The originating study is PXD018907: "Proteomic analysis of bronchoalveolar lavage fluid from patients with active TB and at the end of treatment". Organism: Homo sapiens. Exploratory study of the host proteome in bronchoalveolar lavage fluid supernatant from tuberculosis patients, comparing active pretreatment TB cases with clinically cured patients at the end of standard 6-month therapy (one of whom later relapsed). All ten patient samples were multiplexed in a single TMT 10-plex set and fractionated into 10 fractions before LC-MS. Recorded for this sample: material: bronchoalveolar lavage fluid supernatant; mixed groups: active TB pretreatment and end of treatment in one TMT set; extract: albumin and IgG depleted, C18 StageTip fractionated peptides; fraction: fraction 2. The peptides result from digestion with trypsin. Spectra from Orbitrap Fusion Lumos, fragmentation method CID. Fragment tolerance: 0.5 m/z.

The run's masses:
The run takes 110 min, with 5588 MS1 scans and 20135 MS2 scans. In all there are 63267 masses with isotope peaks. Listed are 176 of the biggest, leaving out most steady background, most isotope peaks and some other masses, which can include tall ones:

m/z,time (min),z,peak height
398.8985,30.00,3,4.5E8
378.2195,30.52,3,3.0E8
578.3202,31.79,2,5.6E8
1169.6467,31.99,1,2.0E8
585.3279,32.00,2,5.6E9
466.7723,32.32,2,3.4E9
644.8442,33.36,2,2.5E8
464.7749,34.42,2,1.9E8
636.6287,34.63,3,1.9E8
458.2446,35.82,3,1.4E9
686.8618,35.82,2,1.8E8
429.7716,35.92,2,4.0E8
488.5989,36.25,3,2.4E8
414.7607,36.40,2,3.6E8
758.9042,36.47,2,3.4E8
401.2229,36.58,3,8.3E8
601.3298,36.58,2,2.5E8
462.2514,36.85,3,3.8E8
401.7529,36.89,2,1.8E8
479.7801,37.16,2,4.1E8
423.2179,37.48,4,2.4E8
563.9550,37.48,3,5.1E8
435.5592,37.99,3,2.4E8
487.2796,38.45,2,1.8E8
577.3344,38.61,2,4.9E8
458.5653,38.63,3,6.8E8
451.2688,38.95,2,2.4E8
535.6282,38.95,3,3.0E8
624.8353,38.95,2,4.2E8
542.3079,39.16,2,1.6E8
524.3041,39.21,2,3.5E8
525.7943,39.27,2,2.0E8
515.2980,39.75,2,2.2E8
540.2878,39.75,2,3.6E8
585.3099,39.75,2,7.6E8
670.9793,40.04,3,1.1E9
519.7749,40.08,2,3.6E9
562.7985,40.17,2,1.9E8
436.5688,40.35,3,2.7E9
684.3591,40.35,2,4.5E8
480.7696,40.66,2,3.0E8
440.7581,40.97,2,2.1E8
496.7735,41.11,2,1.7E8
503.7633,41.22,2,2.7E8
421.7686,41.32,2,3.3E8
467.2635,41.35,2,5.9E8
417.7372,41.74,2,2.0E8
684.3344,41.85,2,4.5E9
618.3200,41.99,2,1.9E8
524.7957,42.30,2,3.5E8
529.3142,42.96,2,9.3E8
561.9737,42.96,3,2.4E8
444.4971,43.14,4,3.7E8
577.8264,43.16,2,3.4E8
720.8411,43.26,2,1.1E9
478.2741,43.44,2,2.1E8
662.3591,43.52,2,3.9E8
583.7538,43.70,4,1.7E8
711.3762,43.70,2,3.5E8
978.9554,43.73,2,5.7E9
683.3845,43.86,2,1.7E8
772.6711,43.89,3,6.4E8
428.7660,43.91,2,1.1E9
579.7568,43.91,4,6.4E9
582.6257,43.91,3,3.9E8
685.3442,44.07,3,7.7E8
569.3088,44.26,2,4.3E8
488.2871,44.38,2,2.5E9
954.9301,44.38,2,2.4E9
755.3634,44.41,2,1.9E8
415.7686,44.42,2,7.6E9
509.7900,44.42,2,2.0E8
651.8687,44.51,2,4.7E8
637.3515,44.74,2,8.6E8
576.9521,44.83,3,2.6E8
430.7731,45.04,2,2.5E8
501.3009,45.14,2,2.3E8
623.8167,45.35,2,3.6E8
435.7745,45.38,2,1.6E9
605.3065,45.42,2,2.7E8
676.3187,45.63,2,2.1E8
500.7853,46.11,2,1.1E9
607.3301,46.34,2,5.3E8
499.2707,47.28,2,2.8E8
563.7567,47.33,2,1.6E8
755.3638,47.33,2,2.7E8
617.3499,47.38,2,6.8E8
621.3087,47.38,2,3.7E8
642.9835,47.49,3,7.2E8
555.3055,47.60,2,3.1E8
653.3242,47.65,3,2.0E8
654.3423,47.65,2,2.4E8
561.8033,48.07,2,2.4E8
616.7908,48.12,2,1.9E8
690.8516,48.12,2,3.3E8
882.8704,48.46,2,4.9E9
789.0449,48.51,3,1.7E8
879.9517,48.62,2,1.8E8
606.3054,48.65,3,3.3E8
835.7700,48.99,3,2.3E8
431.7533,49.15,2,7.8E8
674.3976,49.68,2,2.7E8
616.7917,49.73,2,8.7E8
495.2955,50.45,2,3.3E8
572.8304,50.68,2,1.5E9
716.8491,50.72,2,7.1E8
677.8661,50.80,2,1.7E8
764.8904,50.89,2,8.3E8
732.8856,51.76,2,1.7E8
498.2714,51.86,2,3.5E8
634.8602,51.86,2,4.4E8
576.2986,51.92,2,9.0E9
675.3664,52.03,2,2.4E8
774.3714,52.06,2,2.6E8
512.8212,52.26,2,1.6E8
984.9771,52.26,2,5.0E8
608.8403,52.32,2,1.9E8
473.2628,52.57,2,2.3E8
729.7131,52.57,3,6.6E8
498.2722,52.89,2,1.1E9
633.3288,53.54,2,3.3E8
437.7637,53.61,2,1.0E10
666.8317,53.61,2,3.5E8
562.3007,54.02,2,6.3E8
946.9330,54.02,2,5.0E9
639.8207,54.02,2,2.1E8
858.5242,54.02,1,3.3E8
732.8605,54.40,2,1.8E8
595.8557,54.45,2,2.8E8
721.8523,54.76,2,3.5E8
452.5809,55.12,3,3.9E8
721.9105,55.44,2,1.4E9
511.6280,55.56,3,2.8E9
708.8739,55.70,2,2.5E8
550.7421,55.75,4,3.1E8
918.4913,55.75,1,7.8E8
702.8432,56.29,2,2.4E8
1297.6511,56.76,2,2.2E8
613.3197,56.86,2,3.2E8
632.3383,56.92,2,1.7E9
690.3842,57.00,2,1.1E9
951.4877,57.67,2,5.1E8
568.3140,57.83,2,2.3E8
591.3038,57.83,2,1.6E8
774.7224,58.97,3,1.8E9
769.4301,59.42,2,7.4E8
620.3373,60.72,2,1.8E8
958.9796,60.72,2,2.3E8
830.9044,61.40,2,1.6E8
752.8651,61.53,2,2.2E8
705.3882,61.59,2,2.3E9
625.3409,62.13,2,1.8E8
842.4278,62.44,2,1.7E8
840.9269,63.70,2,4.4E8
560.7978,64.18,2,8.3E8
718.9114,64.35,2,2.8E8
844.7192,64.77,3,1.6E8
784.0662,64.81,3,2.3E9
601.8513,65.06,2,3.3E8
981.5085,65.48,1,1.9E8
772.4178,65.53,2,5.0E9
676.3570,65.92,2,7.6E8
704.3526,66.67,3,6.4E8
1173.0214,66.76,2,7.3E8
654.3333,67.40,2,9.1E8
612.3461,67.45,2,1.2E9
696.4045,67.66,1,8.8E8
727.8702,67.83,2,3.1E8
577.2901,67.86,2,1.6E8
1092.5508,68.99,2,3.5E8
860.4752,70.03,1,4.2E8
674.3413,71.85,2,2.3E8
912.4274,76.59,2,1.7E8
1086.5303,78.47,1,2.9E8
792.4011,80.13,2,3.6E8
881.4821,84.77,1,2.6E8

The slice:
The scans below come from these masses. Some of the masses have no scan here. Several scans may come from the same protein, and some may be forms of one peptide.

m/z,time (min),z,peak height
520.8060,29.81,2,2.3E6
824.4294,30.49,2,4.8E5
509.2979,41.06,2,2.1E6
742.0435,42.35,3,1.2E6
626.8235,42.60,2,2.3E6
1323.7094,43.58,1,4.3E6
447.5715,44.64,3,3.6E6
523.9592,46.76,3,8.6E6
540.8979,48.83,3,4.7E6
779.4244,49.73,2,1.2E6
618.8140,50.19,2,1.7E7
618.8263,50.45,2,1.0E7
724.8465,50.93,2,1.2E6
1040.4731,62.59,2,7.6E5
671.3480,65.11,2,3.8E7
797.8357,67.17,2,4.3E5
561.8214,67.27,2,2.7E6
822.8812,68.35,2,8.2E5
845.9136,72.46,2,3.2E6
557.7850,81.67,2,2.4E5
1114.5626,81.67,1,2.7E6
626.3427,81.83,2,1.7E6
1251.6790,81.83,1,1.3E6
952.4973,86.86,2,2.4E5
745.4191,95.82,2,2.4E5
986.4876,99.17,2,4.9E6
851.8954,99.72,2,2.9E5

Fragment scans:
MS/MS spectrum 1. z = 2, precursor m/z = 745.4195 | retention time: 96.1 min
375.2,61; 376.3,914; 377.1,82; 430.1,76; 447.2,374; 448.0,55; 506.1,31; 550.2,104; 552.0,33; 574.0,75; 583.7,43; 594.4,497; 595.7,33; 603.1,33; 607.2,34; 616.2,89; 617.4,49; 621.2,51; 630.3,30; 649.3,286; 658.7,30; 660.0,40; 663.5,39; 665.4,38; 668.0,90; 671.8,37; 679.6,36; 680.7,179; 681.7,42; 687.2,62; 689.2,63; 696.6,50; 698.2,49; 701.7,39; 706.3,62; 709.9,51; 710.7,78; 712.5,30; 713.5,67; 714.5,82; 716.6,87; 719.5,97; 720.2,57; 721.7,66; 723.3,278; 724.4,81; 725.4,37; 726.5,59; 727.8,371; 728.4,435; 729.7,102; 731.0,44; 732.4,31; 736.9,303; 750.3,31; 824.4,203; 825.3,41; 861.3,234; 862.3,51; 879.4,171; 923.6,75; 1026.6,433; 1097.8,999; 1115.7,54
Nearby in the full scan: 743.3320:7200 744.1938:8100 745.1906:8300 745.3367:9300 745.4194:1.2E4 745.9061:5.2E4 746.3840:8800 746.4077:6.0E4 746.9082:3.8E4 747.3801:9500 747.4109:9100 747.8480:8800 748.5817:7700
Leading candidate: unidentified

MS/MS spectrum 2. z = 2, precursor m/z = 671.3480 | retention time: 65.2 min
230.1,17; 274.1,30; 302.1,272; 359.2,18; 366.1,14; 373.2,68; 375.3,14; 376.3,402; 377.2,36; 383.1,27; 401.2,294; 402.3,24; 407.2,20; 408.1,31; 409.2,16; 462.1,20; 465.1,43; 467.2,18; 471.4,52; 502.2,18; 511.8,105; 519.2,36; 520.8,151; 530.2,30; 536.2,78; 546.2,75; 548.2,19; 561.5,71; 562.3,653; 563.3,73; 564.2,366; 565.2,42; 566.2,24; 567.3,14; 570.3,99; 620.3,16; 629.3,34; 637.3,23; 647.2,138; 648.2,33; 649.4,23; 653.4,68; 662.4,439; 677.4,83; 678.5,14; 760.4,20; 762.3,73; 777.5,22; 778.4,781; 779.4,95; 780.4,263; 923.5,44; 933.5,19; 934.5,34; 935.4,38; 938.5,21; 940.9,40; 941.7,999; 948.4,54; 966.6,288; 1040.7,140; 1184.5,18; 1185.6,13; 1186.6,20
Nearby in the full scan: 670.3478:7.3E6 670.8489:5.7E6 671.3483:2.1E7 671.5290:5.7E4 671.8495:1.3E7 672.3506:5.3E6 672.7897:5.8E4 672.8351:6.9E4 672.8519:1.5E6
Leading candidate: SDVVYTDWK[TMT6plex]
Assignment confidence: confident
Labelled peaks:
| m/z | ion |
|---|---|
| 274.1 | a_3 |
| 302.1 | b_3 |
| 373.2 | a_4 |
| 376.3 | y_1 |
| 377.2 | y_1+i |
| 383.1 | b_4-H2O |
| 401.2 | b_4 |
| 402.3 | b_4+i |
| 471.4 | y_5^2 |
| 511.8 | y_6-H2O^2 |
| 520.8 | y_6^2 |
| 546.2 | b_5-H2O |
| 562.3 | y_2 |
| 563.3 | y_2+i |
| 564.2 | b_5 |
| 565.2 | b_5+i |
| 570.3 | y_7^2 |
| 637.3 | a_6 |
| 647.2 | b_6-H2O |
| 648.2 | b_6-H2O+i |
| 662.4 | precursor-H2O^2 |
| 677.4 | y_3 |
| 678.5 | y_3+i |
| 760.4 | y_4-H2O |
| 762.3 | b_7-H2O |
| 778.4 | y_4 |
| 779.4 | y_4+i |
| 780.4 | b_7 |
| 923.5 | y_5-H2O |
| 938.5 | a_8 |
| 941.7 | y_5 |
| 948.4 | b_8-H2O |
| 1040.7 | y_6 |

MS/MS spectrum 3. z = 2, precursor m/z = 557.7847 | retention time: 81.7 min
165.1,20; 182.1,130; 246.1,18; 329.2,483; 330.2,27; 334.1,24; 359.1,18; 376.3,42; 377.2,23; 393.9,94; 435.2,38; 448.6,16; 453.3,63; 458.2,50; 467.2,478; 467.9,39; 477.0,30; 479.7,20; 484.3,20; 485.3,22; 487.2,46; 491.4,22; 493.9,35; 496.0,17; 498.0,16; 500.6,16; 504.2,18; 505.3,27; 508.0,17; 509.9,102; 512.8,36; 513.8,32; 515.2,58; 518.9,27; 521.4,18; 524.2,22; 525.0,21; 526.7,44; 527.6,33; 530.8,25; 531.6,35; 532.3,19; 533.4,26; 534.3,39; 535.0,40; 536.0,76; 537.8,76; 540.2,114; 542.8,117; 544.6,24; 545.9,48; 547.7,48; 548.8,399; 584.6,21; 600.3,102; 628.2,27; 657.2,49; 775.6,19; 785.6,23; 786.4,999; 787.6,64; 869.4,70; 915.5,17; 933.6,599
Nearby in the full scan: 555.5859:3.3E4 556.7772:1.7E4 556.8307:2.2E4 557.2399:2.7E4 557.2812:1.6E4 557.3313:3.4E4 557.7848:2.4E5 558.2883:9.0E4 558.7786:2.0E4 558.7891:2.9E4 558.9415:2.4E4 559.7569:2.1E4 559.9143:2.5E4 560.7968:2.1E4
Leading candidate: [TMT6plex]-EQLGEFY
Assignment confidence: confident
Labelled peaks:
| m/z | ion |
|---|---|
| 182.1 | y_1 |
| 329.2 | y_2 |
| 458.2 | y_3 |
| 487.2 | b_2 |
| 515.2 | y_4 |
| 548.8 | precursor-H2O^2 |
| 600.3 | b_3 |
| 628.2 | y_5 |
| 786.4 | b_5 |
| 787.6 | b_5+i |
| 915.5 | b_6-H2O |
| 933.6 | b_6 |

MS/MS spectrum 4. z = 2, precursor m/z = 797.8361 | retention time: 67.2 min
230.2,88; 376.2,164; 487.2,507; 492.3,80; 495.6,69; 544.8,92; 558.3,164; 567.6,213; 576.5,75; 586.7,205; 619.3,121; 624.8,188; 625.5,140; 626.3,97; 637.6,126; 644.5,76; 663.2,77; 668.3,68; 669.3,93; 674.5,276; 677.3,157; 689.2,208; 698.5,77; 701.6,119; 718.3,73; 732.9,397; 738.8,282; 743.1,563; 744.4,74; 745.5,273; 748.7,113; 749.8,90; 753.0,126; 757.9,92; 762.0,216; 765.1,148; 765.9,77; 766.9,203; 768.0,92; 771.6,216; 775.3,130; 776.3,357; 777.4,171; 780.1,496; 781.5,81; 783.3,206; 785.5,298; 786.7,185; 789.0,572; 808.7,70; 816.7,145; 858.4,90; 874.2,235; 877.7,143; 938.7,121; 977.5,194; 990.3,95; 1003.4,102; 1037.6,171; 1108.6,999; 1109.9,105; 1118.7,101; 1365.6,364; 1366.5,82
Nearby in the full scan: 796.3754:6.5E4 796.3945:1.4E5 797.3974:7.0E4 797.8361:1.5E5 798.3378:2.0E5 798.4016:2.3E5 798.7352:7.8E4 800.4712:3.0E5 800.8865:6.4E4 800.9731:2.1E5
Leading candidate: [TMT6plex]-FDPC[Carbamidomethyl]QC[Carbamidomethyl]APC[Carbamidomethyl]PN
Assignment confidence: confident
Labelled peaks:
| m/z | ion |
|---|---|
| 230.2 | y_2 |
| 487.2 | y_4 |
| 492.3 | b_2 |
| 558.3 | y_5 |
| 718.3 | y_6 |
| 789.0 | precursor-H2O^2 |
| 877.7 | b_5 |
| 1037.6 | b_6 |
| 1108.6 | b_7 |
| 1365.6 | b_9 |
| 1366.5 | b_9+i |

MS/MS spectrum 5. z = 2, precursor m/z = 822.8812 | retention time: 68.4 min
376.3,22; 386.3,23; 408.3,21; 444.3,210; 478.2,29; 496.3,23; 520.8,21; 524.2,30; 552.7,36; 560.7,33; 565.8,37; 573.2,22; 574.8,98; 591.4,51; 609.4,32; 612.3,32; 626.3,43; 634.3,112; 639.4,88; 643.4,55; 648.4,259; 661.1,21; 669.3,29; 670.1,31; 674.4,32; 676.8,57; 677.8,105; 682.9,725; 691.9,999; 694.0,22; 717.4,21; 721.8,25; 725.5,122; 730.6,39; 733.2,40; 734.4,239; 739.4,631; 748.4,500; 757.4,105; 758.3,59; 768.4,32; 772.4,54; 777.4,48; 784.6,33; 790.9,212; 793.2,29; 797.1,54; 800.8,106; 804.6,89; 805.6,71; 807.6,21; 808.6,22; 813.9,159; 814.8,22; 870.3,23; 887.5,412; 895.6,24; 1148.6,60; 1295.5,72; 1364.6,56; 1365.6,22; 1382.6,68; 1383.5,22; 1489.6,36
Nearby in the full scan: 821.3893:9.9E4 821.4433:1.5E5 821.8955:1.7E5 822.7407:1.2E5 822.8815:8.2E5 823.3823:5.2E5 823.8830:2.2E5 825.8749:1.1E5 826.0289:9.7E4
Leading candidate: [TMT6plex]-RQEEDC[Carbamidomethyl]TFSIM
Assignment confidence: confident
Labelled peaks:
| m/z | ion |
|---|---|
| 386.3 | b_1 |
| 444.3 | b_5^2 |
| 496.3 | b_2-H2O |
| 574.8 | b_7^2 |
| 626.3 | b_3-NH3 |
| 639.4 | b_8-H2O^2 |
| 643.4 | b_3 |
| 648.4 | b_8^2 |
| 682.9 | b_9-H2O^2 |
| 691.9 | b_9^2 |
| 739.4 | b_10-H2O^2 |
| 748.4 | b_10^2 |
| 772.4 | b_4 |
| 813.9 | precursor-H2O^2 |
| 887.5 | b_5 |
| 1148.6 | b_7 |
| 1295.5 | b_8 |
| 1364.6 | b_9-H2O |
| 1382.6 | b_9 |
| 1383.5 | b_9+i |

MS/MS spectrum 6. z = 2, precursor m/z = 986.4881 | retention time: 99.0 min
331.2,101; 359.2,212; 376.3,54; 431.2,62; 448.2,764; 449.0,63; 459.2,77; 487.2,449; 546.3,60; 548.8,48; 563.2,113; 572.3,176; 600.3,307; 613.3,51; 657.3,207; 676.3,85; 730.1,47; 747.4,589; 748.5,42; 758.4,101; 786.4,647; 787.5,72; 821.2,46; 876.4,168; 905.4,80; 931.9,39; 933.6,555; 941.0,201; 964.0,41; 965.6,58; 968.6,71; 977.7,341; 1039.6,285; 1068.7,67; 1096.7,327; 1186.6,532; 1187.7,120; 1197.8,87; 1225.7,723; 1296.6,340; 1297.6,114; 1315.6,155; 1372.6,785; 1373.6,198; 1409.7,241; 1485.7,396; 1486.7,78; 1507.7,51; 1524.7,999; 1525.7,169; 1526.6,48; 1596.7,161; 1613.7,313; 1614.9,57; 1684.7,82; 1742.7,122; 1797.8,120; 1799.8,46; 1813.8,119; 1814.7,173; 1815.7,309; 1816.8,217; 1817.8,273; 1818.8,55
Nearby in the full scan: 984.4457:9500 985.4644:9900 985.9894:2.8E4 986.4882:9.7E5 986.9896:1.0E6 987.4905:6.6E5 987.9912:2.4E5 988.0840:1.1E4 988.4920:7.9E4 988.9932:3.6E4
Relative to scan 3, the neutral mass is about 857.41 Da heavier. Recurring here: scan 3's b_2, b_3, b_5 and b_6. Shifted by that mass: that scan's y_1 to 1039.6 (y_8 here), y_2 to 1186.6 (y_9 here), y_3 to 1315.6 (y_10 here), y_4 to 1372.6 (y_11 here), y_5 to 1485.7 (y_12 here).
Leading candidate: [TMT6plex]-EQLGEFYEALDC[Carbamidomethyl]LR
Assignment confidence: confident
Labelled peaks:
| m/z | ion |
|---|---|
| 331.2 | a_1 |
| 359.2 | b_1 |
| 431.2 | y_3-NH3 |
| 448.2 | y_3 |
| 449.0 | y_3+i |
| 459.2 | a_2 |
| 487.2 | b_2 |
| 546.3 | y_4-NH3 |
| 563.2 | y_4 |
| 572.3 | a_3 |
| 600.3 | b_3 |
| 657.3 | b_4 |
| 676.3 | y_5 |
| 747.4 | y_6 |
| 748.5 | y_6+i |
| 758.4 | a_5 |
| 786.4 | b_5 |
| 787.5 | b_5+i |
| 876.4 | y_7 |
| 905.4 | a_6 |
| 933.6 | b_6 |
| 977.7 | precursor-H2O^2 |
| 1039.6 | y_8 |
| 1096.7 | b_7 |
| 1186.6 | y_9 |
| 1187.7 | y_9+i |
| 1225.7 | b_8 |
| 1296.6 | b_9 |
| 1297.6 | b_9+i |
| 1315.6 | y_10 |
| 1372.6 | y_11 |
| 1373.6 | y_11+i |
| 1409.7 | b_10 |
| 1485.7 | y_12 |
| 1486.7 | y_12+i |
| 1507.7 | b_11-NH3 |
| 1524.7 | b_11 |
| 1525.7 | b_11+i |
| 1596.7 | y_13-NH3 |
| 1613.7 | y_13 |
| 1684.7 | b_12 |
| 1797.8 | b_13 |

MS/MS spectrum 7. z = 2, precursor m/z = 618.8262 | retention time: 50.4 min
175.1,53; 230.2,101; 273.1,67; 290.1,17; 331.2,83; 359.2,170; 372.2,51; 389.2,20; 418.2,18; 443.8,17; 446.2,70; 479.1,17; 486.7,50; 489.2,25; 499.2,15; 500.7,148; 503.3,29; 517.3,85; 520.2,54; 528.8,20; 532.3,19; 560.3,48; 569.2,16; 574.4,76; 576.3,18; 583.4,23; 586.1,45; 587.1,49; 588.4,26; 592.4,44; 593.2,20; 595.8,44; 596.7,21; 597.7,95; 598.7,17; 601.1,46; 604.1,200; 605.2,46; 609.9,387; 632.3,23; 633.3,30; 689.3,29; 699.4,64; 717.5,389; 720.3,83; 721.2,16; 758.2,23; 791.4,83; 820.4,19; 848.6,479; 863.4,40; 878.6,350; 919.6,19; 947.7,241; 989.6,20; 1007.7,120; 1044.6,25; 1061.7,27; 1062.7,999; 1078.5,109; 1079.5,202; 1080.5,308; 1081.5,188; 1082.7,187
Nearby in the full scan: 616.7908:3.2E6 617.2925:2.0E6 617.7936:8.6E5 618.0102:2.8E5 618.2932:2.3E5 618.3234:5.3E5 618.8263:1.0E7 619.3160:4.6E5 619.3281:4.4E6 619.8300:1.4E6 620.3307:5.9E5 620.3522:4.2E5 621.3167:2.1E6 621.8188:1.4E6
Leading candidate: [TMT6plex]-ESASLMVDR
Assignment confidence: confident
Labelled peaks:
| m/z | ion |
|---|---|
| 175.1 | y_1 |
| 273.1 | y_2-NH3 |
| 331.2 | a_1 |
| 359.2 | b_1 |
| 372.2 | y_3-NH3 |
| 446.2 | b_2 |
| 489.2 | a_3 |
| 503.3 | y_4-NH3 |
| 517.3 | b_3 |
| 520.2 | y_4 |
| 609.9 | precursor-H2O^2 |
| 633.3 | y_5 |
| 699.4 | b_5-H2O |
| 717.5 | b_5 |
| 720.3 | y_6 |
| 721.2 | y_6+i |
| 791.4 | y_7 |
| 848.6 | b_6 |
| 878.6 | y_8 |
| 947.7 | b_7 |
| 1044.6 | b_8-H2O |
| 1062.7 | b_8 |

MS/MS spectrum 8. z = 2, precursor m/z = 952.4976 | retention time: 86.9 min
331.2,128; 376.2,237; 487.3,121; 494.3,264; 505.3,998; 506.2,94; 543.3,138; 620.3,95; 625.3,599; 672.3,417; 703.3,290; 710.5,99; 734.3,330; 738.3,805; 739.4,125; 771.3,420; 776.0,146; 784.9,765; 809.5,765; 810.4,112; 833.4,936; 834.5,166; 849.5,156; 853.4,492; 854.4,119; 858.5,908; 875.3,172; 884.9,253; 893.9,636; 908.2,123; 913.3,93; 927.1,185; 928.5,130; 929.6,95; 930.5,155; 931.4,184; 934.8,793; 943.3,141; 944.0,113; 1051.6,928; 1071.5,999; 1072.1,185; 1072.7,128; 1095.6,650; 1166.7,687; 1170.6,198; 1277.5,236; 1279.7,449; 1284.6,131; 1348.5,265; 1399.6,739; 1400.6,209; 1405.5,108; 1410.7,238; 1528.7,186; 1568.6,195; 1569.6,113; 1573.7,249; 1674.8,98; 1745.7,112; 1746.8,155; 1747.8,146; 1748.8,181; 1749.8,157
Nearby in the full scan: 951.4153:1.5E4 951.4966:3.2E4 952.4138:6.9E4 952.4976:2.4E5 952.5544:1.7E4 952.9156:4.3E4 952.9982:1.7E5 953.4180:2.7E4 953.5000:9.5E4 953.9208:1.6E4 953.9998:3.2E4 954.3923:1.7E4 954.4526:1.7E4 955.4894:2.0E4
Leading candidate: [TMT6plex]-TYMLAFDVNDEK[TMT6plex]
Assignment confidence: confident
Labelled peaks:
| m/z | ion |
|---|---|
| 331.2 | b_1 |
| 376.2 | y_1 |
| 487.3 | y_2-H2O |
| 494.3 | b_2 |
| 505.3 | y_2 |
| 506.2 | y_2+i |
| 620.3 | y_3 |
| 625.3 | b_3 |
| 710.5 | a_4 |
| 734.3 | y_4 |
| 738.3 | b_4 |
| 739.4 | b_4+i |
| 809.5 | b_5 |
| 810.4 | b_5+i |
| 833.4 | y_5 |
| 834.5 | y_5+i |
| 928.5 | a_6 |
| 930.5 | y_6-H2O |
| 931.4 | y_6-NH3 |
| 943.3 | precursor-H2O^2 |
| 1071.5 | b_7 |
| 1095.6 | y_7 |
| 1166.7 | y_8 |
| 1170.6 | b_8 |
| 1279.7 | y_9 |
| 1284.6 | b_9 |
| 1399.6 | b_10 |
| 1400.6 | b_10+i |
| 1410.7 | y_10 |
| 1528.7 | b_11 |
| 1573.7 | y_11 |

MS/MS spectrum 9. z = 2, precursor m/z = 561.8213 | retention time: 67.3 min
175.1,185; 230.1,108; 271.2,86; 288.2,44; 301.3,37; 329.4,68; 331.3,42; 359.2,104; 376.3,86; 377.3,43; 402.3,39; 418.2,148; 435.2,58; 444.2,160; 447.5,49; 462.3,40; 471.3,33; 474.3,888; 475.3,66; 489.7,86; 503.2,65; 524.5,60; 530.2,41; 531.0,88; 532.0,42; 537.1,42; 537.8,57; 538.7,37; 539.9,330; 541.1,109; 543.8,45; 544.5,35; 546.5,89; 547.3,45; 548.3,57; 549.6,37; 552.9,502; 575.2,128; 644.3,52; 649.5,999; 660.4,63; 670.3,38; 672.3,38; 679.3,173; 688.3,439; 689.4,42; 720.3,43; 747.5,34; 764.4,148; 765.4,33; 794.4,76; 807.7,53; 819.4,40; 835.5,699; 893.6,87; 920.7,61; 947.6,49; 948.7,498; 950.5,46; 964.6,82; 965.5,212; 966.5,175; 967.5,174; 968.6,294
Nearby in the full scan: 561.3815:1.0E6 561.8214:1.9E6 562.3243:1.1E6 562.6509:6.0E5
Leading candidate: [TMT6plex]-EDTIFLR
Assignment confidence: confident
Labelled peaks:
| m/z | ion |
|---|---|
| 175.1 | y_1 |
| 271.2 | y_2-NH3 |
| 288.2 | y_2 |
| 331.3 | a_1 |
| 359.2 | b_1 |
| 418.2 | y_3-NH3 |
| 435.2 | y_3 |
| 474.3 | b_2 |
| 475.3 | b_2+i |
| 548.3 | y_4 |
| 552.9 | precursor-H2O^2 |
| 575.2 | b_3 |
| 649.5 | y_5 |
| 660.4 | a_4 |
| 670.3 | b_4-H2O |
| 688.3 | b_4 |
| 689.4 | b_4+i |
| 747.5 | y_6-NH3 |
| 764.4 | y_6 |
| 765.4 | y_6+i |
| 835.5 | b_5 |
| 948.7 | b_6 |

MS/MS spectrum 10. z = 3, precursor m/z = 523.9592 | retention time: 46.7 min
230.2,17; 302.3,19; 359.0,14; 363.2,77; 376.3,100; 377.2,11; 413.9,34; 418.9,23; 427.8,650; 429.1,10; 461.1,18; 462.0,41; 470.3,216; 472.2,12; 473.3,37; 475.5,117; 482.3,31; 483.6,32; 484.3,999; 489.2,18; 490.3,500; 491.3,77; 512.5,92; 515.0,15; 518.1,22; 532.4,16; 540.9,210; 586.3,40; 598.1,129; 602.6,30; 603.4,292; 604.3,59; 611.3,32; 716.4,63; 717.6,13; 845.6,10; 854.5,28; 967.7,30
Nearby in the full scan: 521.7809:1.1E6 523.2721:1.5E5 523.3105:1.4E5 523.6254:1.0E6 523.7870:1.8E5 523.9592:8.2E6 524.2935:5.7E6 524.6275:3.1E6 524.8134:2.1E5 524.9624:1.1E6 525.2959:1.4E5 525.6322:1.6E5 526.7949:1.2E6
Leading candidate: [TMT6plex]-DHENELLNK[TMT6plex]
Assignment confidence: confident
Labelled peaks:
| m/z | ion |
|---|---|
| 363.2 | b_4^2 |
| 376.3 | y_1 |
| 377.2 | y_1+i |
| 418.9 | b_5-H2O^2 |
| 427.8 | b_5^2 |
| 473.3 | y_2-NH3 |
| 475.5 | b_6-H2O^2 or b_6-NH3^2 |
| 482.3 | b_2 |
| 484.3 | b_6^2 |
| 490.3 | y_2 |
| 491.3 | y_2+i |
| 518.1 | precursor-H2O^3 |
| 540.9 | b_7^2 |
| 586.3 | y_3-NH3 |
| 598.1 | b_8^2 |
| 603.4 | y_3 |
| 611.3 | b_3 |
| 716.4 | y_4 |
| 717.6 | y_4+i |
| 845.6 | y_5 |
| 854.5 | b_5 |

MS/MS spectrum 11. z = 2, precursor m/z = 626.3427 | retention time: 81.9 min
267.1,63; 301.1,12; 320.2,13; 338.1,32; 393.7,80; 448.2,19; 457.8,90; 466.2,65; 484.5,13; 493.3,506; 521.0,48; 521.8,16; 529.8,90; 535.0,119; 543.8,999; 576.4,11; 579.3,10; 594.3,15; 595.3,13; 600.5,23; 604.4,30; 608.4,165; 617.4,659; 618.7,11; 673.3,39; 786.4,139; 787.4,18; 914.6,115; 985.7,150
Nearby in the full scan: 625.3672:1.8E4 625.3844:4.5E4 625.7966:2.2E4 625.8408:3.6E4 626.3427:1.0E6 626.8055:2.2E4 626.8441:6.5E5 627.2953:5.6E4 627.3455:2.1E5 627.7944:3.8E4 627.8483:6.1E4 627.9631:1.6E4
Leading candidate: [TMT6plex]-SVQEIQATF
Assignment confidence: confident
Labelled peaks:
| m/z | ion |
|---|---|
| 267.1 | y_2 |
| 338.1 | y_3 |
| 466.2 | y_4 |
| 617.4 | precursor-H2O^2 |
| 673.3 | b_4 |
| 786.4 | b_5 |
| 787.4 | b_5+i |
| 914.6 | b_6 |
| 985.7 | b_7 |

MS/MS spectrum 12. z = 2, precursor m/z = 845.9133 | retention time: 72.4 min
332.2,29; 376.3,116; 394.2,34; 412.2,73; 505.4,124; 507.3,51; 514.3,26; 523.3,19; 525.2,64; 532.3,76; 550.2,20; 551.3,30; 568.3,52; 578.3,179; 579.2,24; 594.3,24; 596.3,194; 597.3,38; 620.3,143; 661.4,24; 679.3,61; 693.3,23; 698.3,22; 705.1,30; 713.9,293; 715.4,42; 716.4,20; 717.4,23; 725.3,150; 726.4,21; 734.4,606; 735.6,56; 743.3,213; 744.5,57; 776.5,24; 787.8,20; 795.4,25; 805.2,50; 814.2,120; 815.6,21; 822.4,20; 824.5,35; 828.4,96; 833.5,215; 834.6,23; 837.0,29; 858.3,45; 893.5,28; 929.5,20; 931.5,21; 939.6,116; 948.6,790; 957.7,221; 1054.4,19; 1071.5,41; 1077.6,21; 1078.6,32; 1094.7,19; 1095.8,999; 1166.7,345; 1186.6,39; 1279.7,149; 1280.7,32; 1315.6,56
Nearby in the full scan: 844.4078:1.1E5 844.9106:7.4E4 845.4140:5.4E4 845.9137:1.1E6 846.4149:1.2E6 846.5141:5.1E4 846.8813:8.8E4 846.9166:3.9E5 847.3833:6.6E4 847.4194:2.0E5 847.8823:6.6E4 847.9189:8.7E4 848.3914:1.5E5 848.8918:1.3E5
Relative to scan 8, the neutral mass is about 213.17 Da lighter. Shared peaks include that scan's y_1, y_2, y_3, y_4, y_5, y_7, y_8 and y_9. Shifted by that mass: that scan's b_3 to 412.2, b_4 to 525.2, b_5 to 596.3, b_7 to 858.3, b_9 to 1071.5.
Leading candidate: TYM[Oxidation]LAFDVNDEK[TMT6plex]
Assignment confidence: confident
Labelled peaks:
| m/z | ion |
|---|---|
| 376.3 | y_1 |
| 394.2 | b_3-H2O |
| 412.2 | b_3 |
| 505.4 | y_2 |
| 507.3 | b_4-H2O |
| 525.2 | b_4 |
| 568.3 | a_5 |
| 578.3 | b_5-H2O |
| 579.2 | b_5-H2O+i |
| 596.3 | b_5 |
| 597.3 | b_5+i |
| 620.3 | y_3 |
| 713.9 | y_10^2 |
| 715.4 | a_6 |
| 717.4 | y_4-NH3 |
| 725.3 | b_6-H2O |
| 726.4 | b_6-H2O+i |
| 734.4 | y_4 |
| 743.3 | b_6 |
| 795.4 | y_11^2 |
| 833.5 | y_5 |
| 834.6 | y_5+i |
| 837.0 | precursor-H2O^2 |
| 858.3 | b_7 |
| 931.5 | y_6-NH3 |
| 939.6 | b_8-H2O |
| 948.6 | y_6 |
| 1054.4 | b_9-NH3 |
| 1071.5 | b_9 |
| 1077.6 | y_7-H2O |
| 1078.6 | y_7-NH3 |
| 1095.8 | y_7 |
| 1166.7 | y_8 |
| 1186.6 | b_10 |
| 1279.7 | y_9 |
| 1280.7 | y_9+i |
| 1315.6 | b_11 |

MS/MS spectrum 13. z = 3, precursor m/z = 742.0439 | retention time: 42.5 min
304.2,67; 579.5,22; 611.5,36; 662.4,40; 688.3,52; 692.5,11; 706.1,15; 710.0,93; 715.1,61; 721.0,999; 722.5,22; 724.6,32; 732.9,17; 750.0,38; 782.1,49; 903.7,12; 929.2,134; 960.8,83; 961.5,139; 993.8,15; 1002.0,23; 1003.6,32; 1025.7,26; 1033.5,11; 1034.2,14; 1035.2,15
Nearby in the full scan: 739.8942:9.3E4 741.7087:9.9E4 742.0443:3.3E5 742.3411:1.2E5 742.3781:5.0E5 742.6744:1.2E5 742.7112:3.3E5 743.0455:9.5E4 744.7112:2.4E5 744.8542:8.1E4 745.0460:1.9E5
Leading candidate: [TMT6plex]-TSM[Oxidation]VVTK[TMT6plex]PEDNEDER
Assignment confidence: likely
Labelled peaks:
| m/z | ion |
|---|---|
| 304.2 | y_2 |
| 611.5 | b_7^2 |
| 662.4 | y_5 |
| 722.5 | y_10-H2O^2 |
| 724.6 | b_9^2 |
| 782.1 | b_10^2 |
| 960.8 | b_13^2 |
| 1003.6 | y_8 |
| 1025.7 | b_14^2 |

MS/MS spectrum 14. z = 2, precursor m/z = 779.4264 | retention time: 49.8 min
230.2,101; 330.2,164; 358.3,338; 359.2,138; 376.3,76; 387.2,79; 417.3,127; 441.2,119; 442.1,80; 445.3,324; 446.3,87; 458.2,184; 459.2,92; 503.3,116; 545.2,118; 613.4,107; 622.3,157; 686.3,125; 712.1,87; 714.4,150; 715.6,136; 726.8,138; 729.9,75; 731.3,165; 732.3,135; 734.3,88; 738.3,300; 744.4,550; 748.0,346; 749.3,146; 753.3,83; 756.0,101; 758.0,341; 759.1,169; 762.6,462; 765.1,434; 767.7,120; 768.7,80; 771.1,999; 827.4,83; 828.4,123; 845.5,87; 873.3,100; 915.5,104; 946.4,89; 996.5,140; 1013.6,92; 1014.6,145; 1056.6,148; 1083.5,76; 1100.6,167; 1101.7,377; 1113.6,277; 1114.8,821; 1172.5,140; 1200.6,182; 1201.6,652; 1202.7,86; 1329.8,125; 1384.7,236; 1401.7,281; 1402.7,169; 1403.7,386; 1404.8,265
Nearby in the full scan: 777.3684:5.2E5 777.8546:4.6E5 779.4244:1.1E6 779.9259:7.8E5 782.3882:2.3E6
Leading candidate: [TMT6plex]-QSPATLSVSPGER
Assignment confidence: confident
Labelled peaks:
| m/z | ion |
|---|---|
| 330.2 | a_1 |
| 358.3 | b_1 |
| 417.3 | a_2 |
| 441.2 | y_4-NH3 |
| 445.3 | b_2 |
| 446.3 | b_2+i |
| 458.2 | y_4 |
| 545.2 | y_5 |
| 613.4 | b_4 |
| 686.3 | a_5 |
| 714.4 | b_5 |
| 731.3 | y_7 |
| 827.4 | b_6 or y_8-NH3 |
| 996.5 | b_8-NH3 |
| 1013.6 | b_8 |
| 1083.5 | b_9-NH3 |
| 1100.6 | b_9 |
| 1113.6 | y_11 |
| 1200.6 | y_12 |

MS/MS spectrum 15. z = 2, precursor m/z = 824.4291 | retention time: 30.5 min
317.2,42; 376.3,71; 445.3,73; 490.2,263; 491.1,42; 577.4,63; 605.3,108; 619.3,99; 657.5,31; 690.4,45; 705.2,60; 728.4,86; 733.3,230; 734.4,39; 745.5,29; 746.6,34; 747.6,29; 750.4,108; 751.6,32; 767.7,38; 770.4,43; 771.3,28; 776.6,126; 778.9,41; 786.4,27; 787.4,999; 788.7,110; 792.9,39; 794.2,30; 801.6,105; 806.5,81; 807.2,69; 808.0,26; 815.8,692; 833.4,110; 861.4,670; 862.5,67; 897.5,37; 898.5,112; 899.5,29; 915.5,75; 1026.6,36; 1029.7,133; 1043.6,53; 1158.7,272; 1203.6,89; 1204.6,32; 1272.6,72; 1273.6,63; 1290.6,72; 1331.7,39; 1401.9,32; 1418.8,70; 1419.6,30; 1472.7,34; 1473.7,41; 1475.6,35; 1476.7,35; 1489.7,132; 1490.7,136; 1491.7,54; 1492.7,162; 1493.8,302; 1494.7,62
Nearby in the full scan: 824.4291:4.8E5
Leading candidate: [TMT6plex]-SQC[Carbamidomethyl]QQPAENK[TMT6plex]
Assignment confidence: confident
Labelled peaks:
| m/z | ion |
|---|---|
| 317.2 | b_1 |
| 376.3 | y_1 |
| 445.3 | b_2 |
| 490.2 | y_2 |
| 491.1 | y_2+i |
| 577.4 | a_3 |
| 605.3 | b_3 |
| 619.3 | y_3 |
| 690.4 | y_4 |
| 733.3 | b_4 |
| 734.4 | b_4+i |
| 770.4 | y_5-NH3 |
| 771.3 | y_5-NH3+i |
| 787.4 | y_5 |
| 815.8 | precursor-H2O^2 |
| 833.4 | a_5 |
| 861.4 | b_5 |
| 862.5 | b_5+i |
| 897.5 | y_6-H2O |
| 898.5 | y_6-NH3 |
| 899.5 | y_6-NH3+i |
| 915.5 | y_6 |
| 1026.6 | y_7-NH3 |
| 1043.6 | y_7 |
| 1158.7 | b_8 |
| 1203.6 | y_8 |
| 1204.6 | y_8+i |
| 1272.6 | b_9 |
| 1273.6 | b_9+i |
| 1331.7 | y_9 |

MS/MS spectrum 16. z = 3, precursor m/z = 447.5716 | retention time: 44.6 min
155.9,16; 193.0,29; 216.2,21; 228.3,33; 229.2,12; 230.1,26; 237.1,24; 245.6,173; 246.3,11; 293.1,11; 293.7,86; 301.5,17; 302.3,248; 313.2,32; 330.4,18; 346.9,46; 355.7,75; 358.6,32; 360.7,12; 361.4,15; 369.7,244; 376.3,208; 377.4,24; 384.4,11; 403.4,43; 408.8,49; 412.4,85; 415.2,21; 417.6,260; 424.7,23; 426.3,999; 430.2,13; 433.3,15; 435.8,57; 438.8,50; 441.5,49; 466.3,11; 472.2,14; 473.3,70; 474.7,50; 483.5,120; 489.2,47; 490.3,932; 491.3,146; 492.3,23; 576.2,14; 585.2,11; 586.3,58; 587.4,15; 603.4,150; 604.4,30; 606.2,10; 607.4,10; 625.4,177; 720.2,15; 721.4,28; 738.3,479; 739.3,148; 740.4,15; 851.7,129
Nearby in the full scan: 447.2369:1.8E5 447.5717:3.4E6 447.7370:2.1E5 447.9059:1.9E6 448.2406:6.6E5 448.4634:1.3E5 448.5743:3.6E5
Relative to scan 10, the neutral mass is about 229.16 Da lighter. Recurring here: scan 10's y_1, y_2 and y_3. Shifted by that mass, divided by the ion's charge: that scan's b_5^2 to 313.2, b_6^2 to 369.7, b_7^2 to 426.3, b_8^2 to 483.5.
Leading candidate: DHENELLNK[TMT6plex]
Assignment confidence: confident
Labelled peaks:
| m/z | ion |
|---|---|
| 245.6 | y_2^2 |
| 302.3 | y_3^2 |
| 313.2 | b_5^2 |
| 369.7 | b_6^2 |
| 376.3 | y_1 |
| 377.4 | y_1+i |
| 426.3 | b_7^2 |
| 473.3 | y_2-NH3 |
| 483.5 | b_8^2 |
| 490.3 | y_2 |
| 491.3 | y_2+i |
| 586.3 | y_3-NH3 |
| 587.4 | y_3-NH3+i |
| 603.4 | y_3 |
| 738.3 | b_6 |
| 739.3 | b_6+i |

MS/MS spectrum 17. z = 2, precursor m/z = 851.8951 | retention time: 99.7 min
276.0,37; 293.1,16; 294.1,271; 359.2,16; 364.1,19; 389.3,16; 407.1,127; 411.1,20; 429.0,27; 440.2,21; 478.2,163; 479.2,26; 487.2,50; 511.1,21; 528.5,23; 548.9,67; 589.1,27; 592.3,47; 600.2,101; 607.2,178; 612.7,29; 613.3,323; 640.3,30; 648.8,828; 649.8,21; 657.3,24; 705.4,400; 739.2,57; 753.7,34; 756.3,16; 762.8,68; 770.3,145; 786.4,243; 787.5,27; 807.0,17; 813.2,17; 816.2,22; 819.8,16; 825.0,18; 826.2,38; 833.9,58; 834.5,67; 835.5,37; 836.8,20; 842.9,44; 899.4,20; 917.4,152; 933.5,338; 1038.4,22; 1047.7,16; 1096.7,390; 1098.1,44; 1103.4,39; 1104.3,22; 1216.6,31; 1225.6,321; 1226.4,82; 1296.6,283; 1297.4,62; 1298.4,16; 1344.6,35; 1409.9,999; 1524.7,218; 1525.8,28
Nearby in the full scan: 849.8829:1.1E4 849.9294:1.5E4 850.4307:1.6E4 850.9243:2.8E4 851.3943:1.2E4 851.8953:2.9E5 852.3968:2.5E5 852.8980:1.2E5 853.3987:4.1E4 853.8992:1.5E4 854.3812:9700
Compared with scan 6, this peptide measures about 269.19 Da lighter. Shared peaks include scan 6's b_4, b_5, b_6, b_7, b_8, b_9, b_10 and b_11. Moved by the same mass: scan 6's y_4 to 294.1 (y_2 here), y_5 to 407.1 (y_3 here), y_6 to 478.2 (y_4 here), y_7 to 607.2 (y_5 here), y_8 to 770.3 (y_6 here).
Leading candidate: [TMT6plex]-EQLGEFYEALDC[Carbamidomethyl]
Assignment confidence: confident
Labelled peaks:
| m/z | ion |
|---|---|
| 276.0 | y_2-H2O |
| 294.1 | y_2 |
| 359.2 | b_1 |
| 407.1 | y_3 |
| 478.2 | y_4 |
| 479.2 | y_4+i |
| 487.2 | b_2 |
| 589.1 | y_5-H2O |
| 600.2 | b_3 |
| 607.2 | y_5 |
| 640.3 | b_4-NH3 |
| 657.3 | b_4 |
| 770.3 | y_6 |
| 786.4 | b_5 |
| 787.5 | b_5+i |
| 842.9 | precursor-H2O^2 |
| 899.4 | y_7-H2O |
| 917.4 | y_7 |
| 933.5 | b_6 |
| 1096.7 | b_7 |
| 1103.4 | y_9 |
| 1104.3 | y_9+i |
| 1216.6 | y_10 |
| 1225.6 | b_8 |
| 1296.6 | b_9 |
| 1297.4 | b_9+i |
| 1344.6 | y_11 |
| 1409.9 | b_10 |
| 1524.7 | b_11 |
| 1525.8 | b_11+i |

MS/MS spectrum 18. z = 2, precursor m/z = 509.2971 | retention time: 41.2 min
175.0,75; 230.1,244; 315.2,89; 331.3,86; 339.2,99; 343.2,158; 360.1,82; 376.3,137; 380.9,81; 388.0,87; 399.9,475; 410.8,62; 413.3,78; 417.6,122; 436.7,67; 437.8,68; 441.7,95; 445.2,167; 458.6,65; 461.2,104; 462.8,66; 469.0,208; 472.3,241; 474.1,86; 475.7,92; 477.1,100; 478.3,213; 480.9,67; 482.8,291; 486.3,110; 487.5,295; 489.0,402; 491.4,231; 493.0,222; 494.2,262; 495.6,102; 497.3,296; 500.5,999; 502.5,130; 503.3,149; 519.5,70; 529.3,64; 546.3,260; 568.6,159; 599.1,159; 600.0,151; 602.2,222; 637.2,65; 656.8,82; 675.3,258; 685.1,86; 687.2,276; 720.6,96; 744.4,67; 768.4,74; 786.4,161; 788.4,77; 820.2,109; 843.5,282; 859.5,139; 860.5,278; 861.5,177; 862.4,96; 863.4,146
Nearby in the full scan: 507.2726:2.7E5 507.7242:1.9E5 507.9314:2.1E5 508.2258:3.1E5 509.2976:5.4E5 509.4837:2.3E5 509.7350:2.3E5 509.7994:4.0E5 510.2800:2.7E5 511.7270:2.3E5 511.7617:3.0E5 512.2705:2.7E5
Leading candidate: [TMT6plex]-IEGASVGR
Assignment confidence: confident
Labelled peaks:
| m/z | ion |
|---|---|
| 175.0 | y_1 |
| 315.2 | a_1 |
| 331.3 | y_3 |
| 343.2 | b_1 |
| 472.3 | b_2 |
| 489.0 | y_5 |
| 500.5 | precursor-H2O^2 |
| 546.3 | y_6 |
| 675.3 | y_7 |
| 768.4 | b_6-H2O |
| 786.4 | b_6 |
| 843.5 | b_7 |

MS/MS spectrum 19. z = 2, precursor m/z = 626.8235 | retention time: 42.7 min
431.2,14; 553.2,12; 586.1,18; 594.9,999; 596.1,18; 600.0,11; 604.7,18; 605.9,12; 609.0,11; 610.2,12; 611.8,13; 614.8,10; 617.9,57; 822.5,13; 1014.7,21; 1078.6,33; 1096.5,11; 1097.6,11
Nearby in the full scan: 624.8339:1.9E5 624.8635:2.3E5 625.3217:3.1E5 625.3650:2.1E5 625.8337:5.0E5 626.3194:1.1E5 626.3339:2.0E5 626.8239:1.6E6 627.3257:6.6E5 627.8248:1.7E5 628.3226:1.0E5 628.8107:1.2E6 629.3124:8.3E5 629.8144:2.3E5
Leading candidate: [TMT6plex]-ESASLM[Oxidation]VDR
Assignment confidence: probable
Labelled peaks:
| m/z | ion |
|---|---|
| 617.9 | precursor-H2O^2 |
| 1078.6 | b_8 |

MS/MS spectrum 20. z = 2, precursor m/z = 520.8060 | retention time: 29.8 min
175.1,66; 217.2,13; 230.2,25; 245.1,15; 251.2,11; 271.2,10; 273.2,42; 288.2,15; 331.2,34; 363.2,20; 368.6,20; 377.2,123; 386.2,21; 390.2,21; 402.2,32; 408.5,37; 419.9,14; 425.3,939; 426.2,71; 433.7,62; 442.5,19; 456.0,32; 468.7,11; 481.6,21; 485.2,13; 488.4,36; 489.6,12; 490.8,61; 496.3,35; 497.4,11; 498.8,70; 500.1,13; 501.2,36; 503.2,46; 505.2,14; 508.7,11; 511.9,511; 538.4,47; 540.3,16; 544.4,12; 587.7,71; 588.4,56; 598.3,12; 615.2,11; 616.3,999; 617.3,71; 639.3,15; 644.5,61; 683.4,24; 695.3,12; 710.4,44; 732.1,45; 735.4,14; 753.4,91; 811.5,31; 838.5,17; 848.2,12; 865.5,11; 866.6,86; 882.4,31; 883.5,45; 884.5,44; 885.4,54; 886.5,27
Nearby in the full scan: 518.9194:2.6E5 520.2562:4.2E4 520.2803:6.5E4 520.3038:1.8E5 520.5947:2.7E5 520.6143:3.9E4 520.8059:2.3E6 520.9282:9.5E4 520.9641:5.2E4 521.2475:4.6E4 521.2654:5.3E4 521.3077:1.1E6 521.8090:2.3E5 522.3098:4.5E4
Leading candidate: [TMT6plex]-TAVDHIR
Assignment confidence: confident
Labelled peaks:
| m/z | ion |
|---|---|
| 175.1 | y_1 |
| 331.2 | b_1 |
| 377.2 | b_5^2 |
| 402.2 | b_2 |
| 425.3 | y_3 |
| 426.2 | y_3+i |
| 501.2 | b_3 |
| 511.9 | precursor-H2O^2 |
| 588.4 | a_4 |
| 616.3 | b_4 |
| 617.3 | b_4+i |
| 710.4 | y_6 |
| 753.4 | b_5 |
| 866.6 | b_6 |

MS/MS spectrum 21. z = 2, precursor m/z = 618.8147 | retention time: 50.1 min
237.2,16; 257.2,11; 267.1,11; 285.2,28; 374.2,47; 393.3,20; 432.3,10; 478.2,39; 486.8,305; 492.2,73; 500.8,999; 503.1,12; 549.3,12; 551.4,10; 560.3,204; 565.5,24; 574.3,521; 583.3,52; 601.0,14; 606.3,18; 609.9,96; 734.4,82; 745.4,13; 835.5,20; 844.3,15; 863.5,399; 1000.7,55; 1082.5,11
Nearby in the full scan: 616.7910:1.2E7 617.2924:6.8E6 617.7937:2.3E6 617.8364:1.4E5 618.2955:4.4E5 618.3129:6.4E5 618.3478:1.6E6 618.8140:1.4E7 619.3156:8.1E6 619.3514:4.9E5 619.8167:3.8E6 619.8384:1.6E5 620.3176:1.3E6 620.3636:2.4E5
Leading candidate: [TMT6plex]-YVGGQEHFA
Assignment confidence: confident
Labelled peaks:
| m/z | ion |
|---|---|
| 237.2 | y_2 |
| 374.2 | y_3 |
| 393.3 | b_1 |
| 492.2 | b_2 |
| 500.8 | b_7^2 |
| 574.3 | b_8^2 |
| 609.9 | precursor-H2O^2 |
| 734.4 | b_5 |
| 863.5 | b_6 |
| 1000.7 | b_7 |

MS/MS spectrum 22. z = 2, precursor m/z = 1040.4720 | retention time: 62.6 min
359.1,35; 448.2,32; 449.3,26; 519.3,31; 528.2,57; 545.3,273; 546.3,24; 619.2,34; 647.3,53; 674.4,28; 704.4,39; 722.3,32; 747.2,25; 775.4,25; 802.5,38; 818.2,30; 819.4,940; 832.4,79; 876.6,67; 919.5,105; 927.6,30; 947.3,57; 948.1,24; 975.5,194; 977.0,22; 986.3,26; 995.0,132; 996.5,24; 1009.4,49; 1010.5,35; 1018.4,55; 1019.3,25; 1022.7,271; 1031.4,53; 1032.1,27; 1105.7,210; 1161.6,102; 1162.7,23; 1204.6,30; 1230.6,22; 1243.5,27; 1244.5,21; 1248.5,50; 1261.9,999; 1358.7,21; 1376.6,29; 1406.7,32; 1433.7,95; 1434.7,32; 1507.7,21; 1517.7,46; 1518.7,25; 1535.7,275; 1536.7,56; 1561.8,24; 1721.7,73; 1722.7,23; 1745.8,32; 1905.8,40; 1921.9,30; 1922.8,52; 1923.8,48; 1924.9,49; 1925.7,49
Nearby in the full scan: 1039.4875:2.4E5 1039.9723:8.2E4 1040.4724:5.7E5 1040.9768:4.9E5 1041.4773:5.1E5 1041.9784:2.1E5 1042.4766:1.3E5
Leading candidate: [TMT6plex]-EC[Carbamidomethyl]QGN[Deamidated]GVWSGTEPIC[Carbamidomethyl]R
Assignment confidence: confident
Labelled peaks:
| m/z | ion |
|---|---|
| 359.1 | b_1 |
| 448.2 | y_3 |
| 519.3 | b_2 |
| 528.2 | y_4-NH3 |
| 545.3 | y_4 |
| 546.3 | y_4+i |
| 647.3 | b_3 |
| 674.4 | y_5 |
| 704.4 | b_4 |
| 775.4 | y_6 |
| 802.5 | b_5-NH3 |
| 819.4 | b_5 |
| 832.4 | y_7 |
| 919.5 | y_8 |
| 975.5 | b_7 |
| 1105.7 | y_9 |
| 1161.6 | b_8 |
| 1162.7 | b_8+i |
| 1204.6 | y_10 |
| 1230.6 | b_9-H2O |
| 1243.5 | y_11-H2O |
| 1248.5 | b_9 |
| 1261.9 | y_11 |
| 1358.7 | y_12-H2O |
| 1376.6 | y_12 |
| 1406.7 | b_11 |
| 1433.7 | y_13 |
| 1434.7 | y_13+i |
| 1507.7 | a_12 |
| 1517.7 | b_12-H2O |
| 1535.7 | b_12 |
| 1536.7 | b_12+i |
| 1561.8 | y_14 |
| 1721.7 | y_15 |
| 1722.7 | y_15+i |
| 1745.8 | b_14 |
| 1905.8 | b_15 |

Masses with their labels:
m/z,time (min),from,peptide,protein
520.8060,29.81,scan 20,[TMT6plex]-TAVDHIR,C2
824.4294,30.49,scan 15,[TMT6plex]-SQC[Carbamidomethyl]QQPAENK[TMT6plex],CAP1
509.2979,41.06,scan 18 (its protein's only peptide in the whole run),[TMT6plex]-IEGASVGR,NUDT14 (rests on one peptide)
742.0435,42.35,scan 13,[TMT6plex]-TSM[Oxidation]VVTK[TMT6plex]PEDNEDER (uncertain),"ITIH3, if the peptide is right"
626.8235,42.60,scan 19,[TMT6plex]-ESASLM[Oxidation]VDR,C2
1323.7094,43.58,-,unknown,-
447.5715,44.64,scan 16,DHENELLNK[TMT6plex],C2
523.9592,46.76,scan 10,[TMT6plex]-DHENELLNK[TMT6plex],C2
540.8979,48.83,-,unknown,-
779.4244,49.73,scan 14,[TMT6plex]-QSPATLSVSPGER,IGKV3D-15 (or a close relative)
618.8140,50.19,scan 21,[TMT6plex]-YVGGQEHFA,ORM1
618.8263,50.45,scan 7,[TMT6plex]-ESASLMVDR,C2
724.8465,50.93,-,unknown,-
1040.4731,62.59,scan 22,[TMT6plex]-EC[Carbamidomethyl]QGN[Deamidated]GVWSGTEPIC[Carbamidomethyl]R,C2
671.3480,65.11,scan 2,SDVVYTDWK[TMT6plex],ORM1
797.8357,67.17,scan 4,[TMT6plex]-FDPC[Carbamidomethyl]QC[Carbamidomethyl]APC[Carbamidomethyl]PN,C6
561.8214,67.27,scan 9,[TMT6plex]-EDTIFLR,ORM1 (or a close relative)
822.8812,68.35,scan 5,[TMT6plex]-RQEEDC[Carbamidomethyl]TFSIM,C6
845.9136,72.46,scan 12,TYM[Oxidation]LAFDVNDEK[TMT6plex],ORM1
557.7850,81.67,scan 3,[TMT6plex]-EQLGEFY,ORM1 (or a close relative)
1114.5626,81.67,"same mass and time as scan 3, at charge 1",[TMT6plex]-EQLGEFY,ORM1 (or a close relative)
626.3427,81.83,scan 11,[TMT6plex]-SVQEIQATF,ORM1 (or a close relative)
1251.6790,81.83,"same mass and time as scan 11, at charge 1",[TMT6plex]-SVQEIQATF,ORM1 (or a close relative)
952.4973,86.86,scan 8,[TMT6plex]-TYMLAFDVNDEK[TMT6plex],ORM1
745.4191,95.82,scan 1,unknown,-
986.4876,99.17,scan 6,[TMT6plex]-EQLGEFYEALDC[Carbamidomethyl]LR,ORM1
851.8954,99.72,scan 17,[TMT6plex]-EQLGEFYEALDC[Carbamidomethyl],ORM1 (or a close relative)

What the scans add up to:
- Scans 2, 3, 6, 8, 9, 11, 12, 17 and 21: 8 peptides of Alpha-1-acid glycoprotein 1 (ORM1, P02763). These scans cover residues 58-66, 75-81, 109-117, 127-138, 154-167 and 171-179 of its 201 residues. 4 of the peptides could also come from a close relative.
- Scans 4 and 5: 2 peptides of Complement component C6 (C6, P13671). These scans cover residues 518-528 and 606-616 of its 934 residues.
- Scans 7, 10, 16, 19, 20 and 22: 4 peptides of Complement C2 (C2, P06681). These scans cover residues 190-205, 275-283, 387-393 and 602-610 of its 752 residues.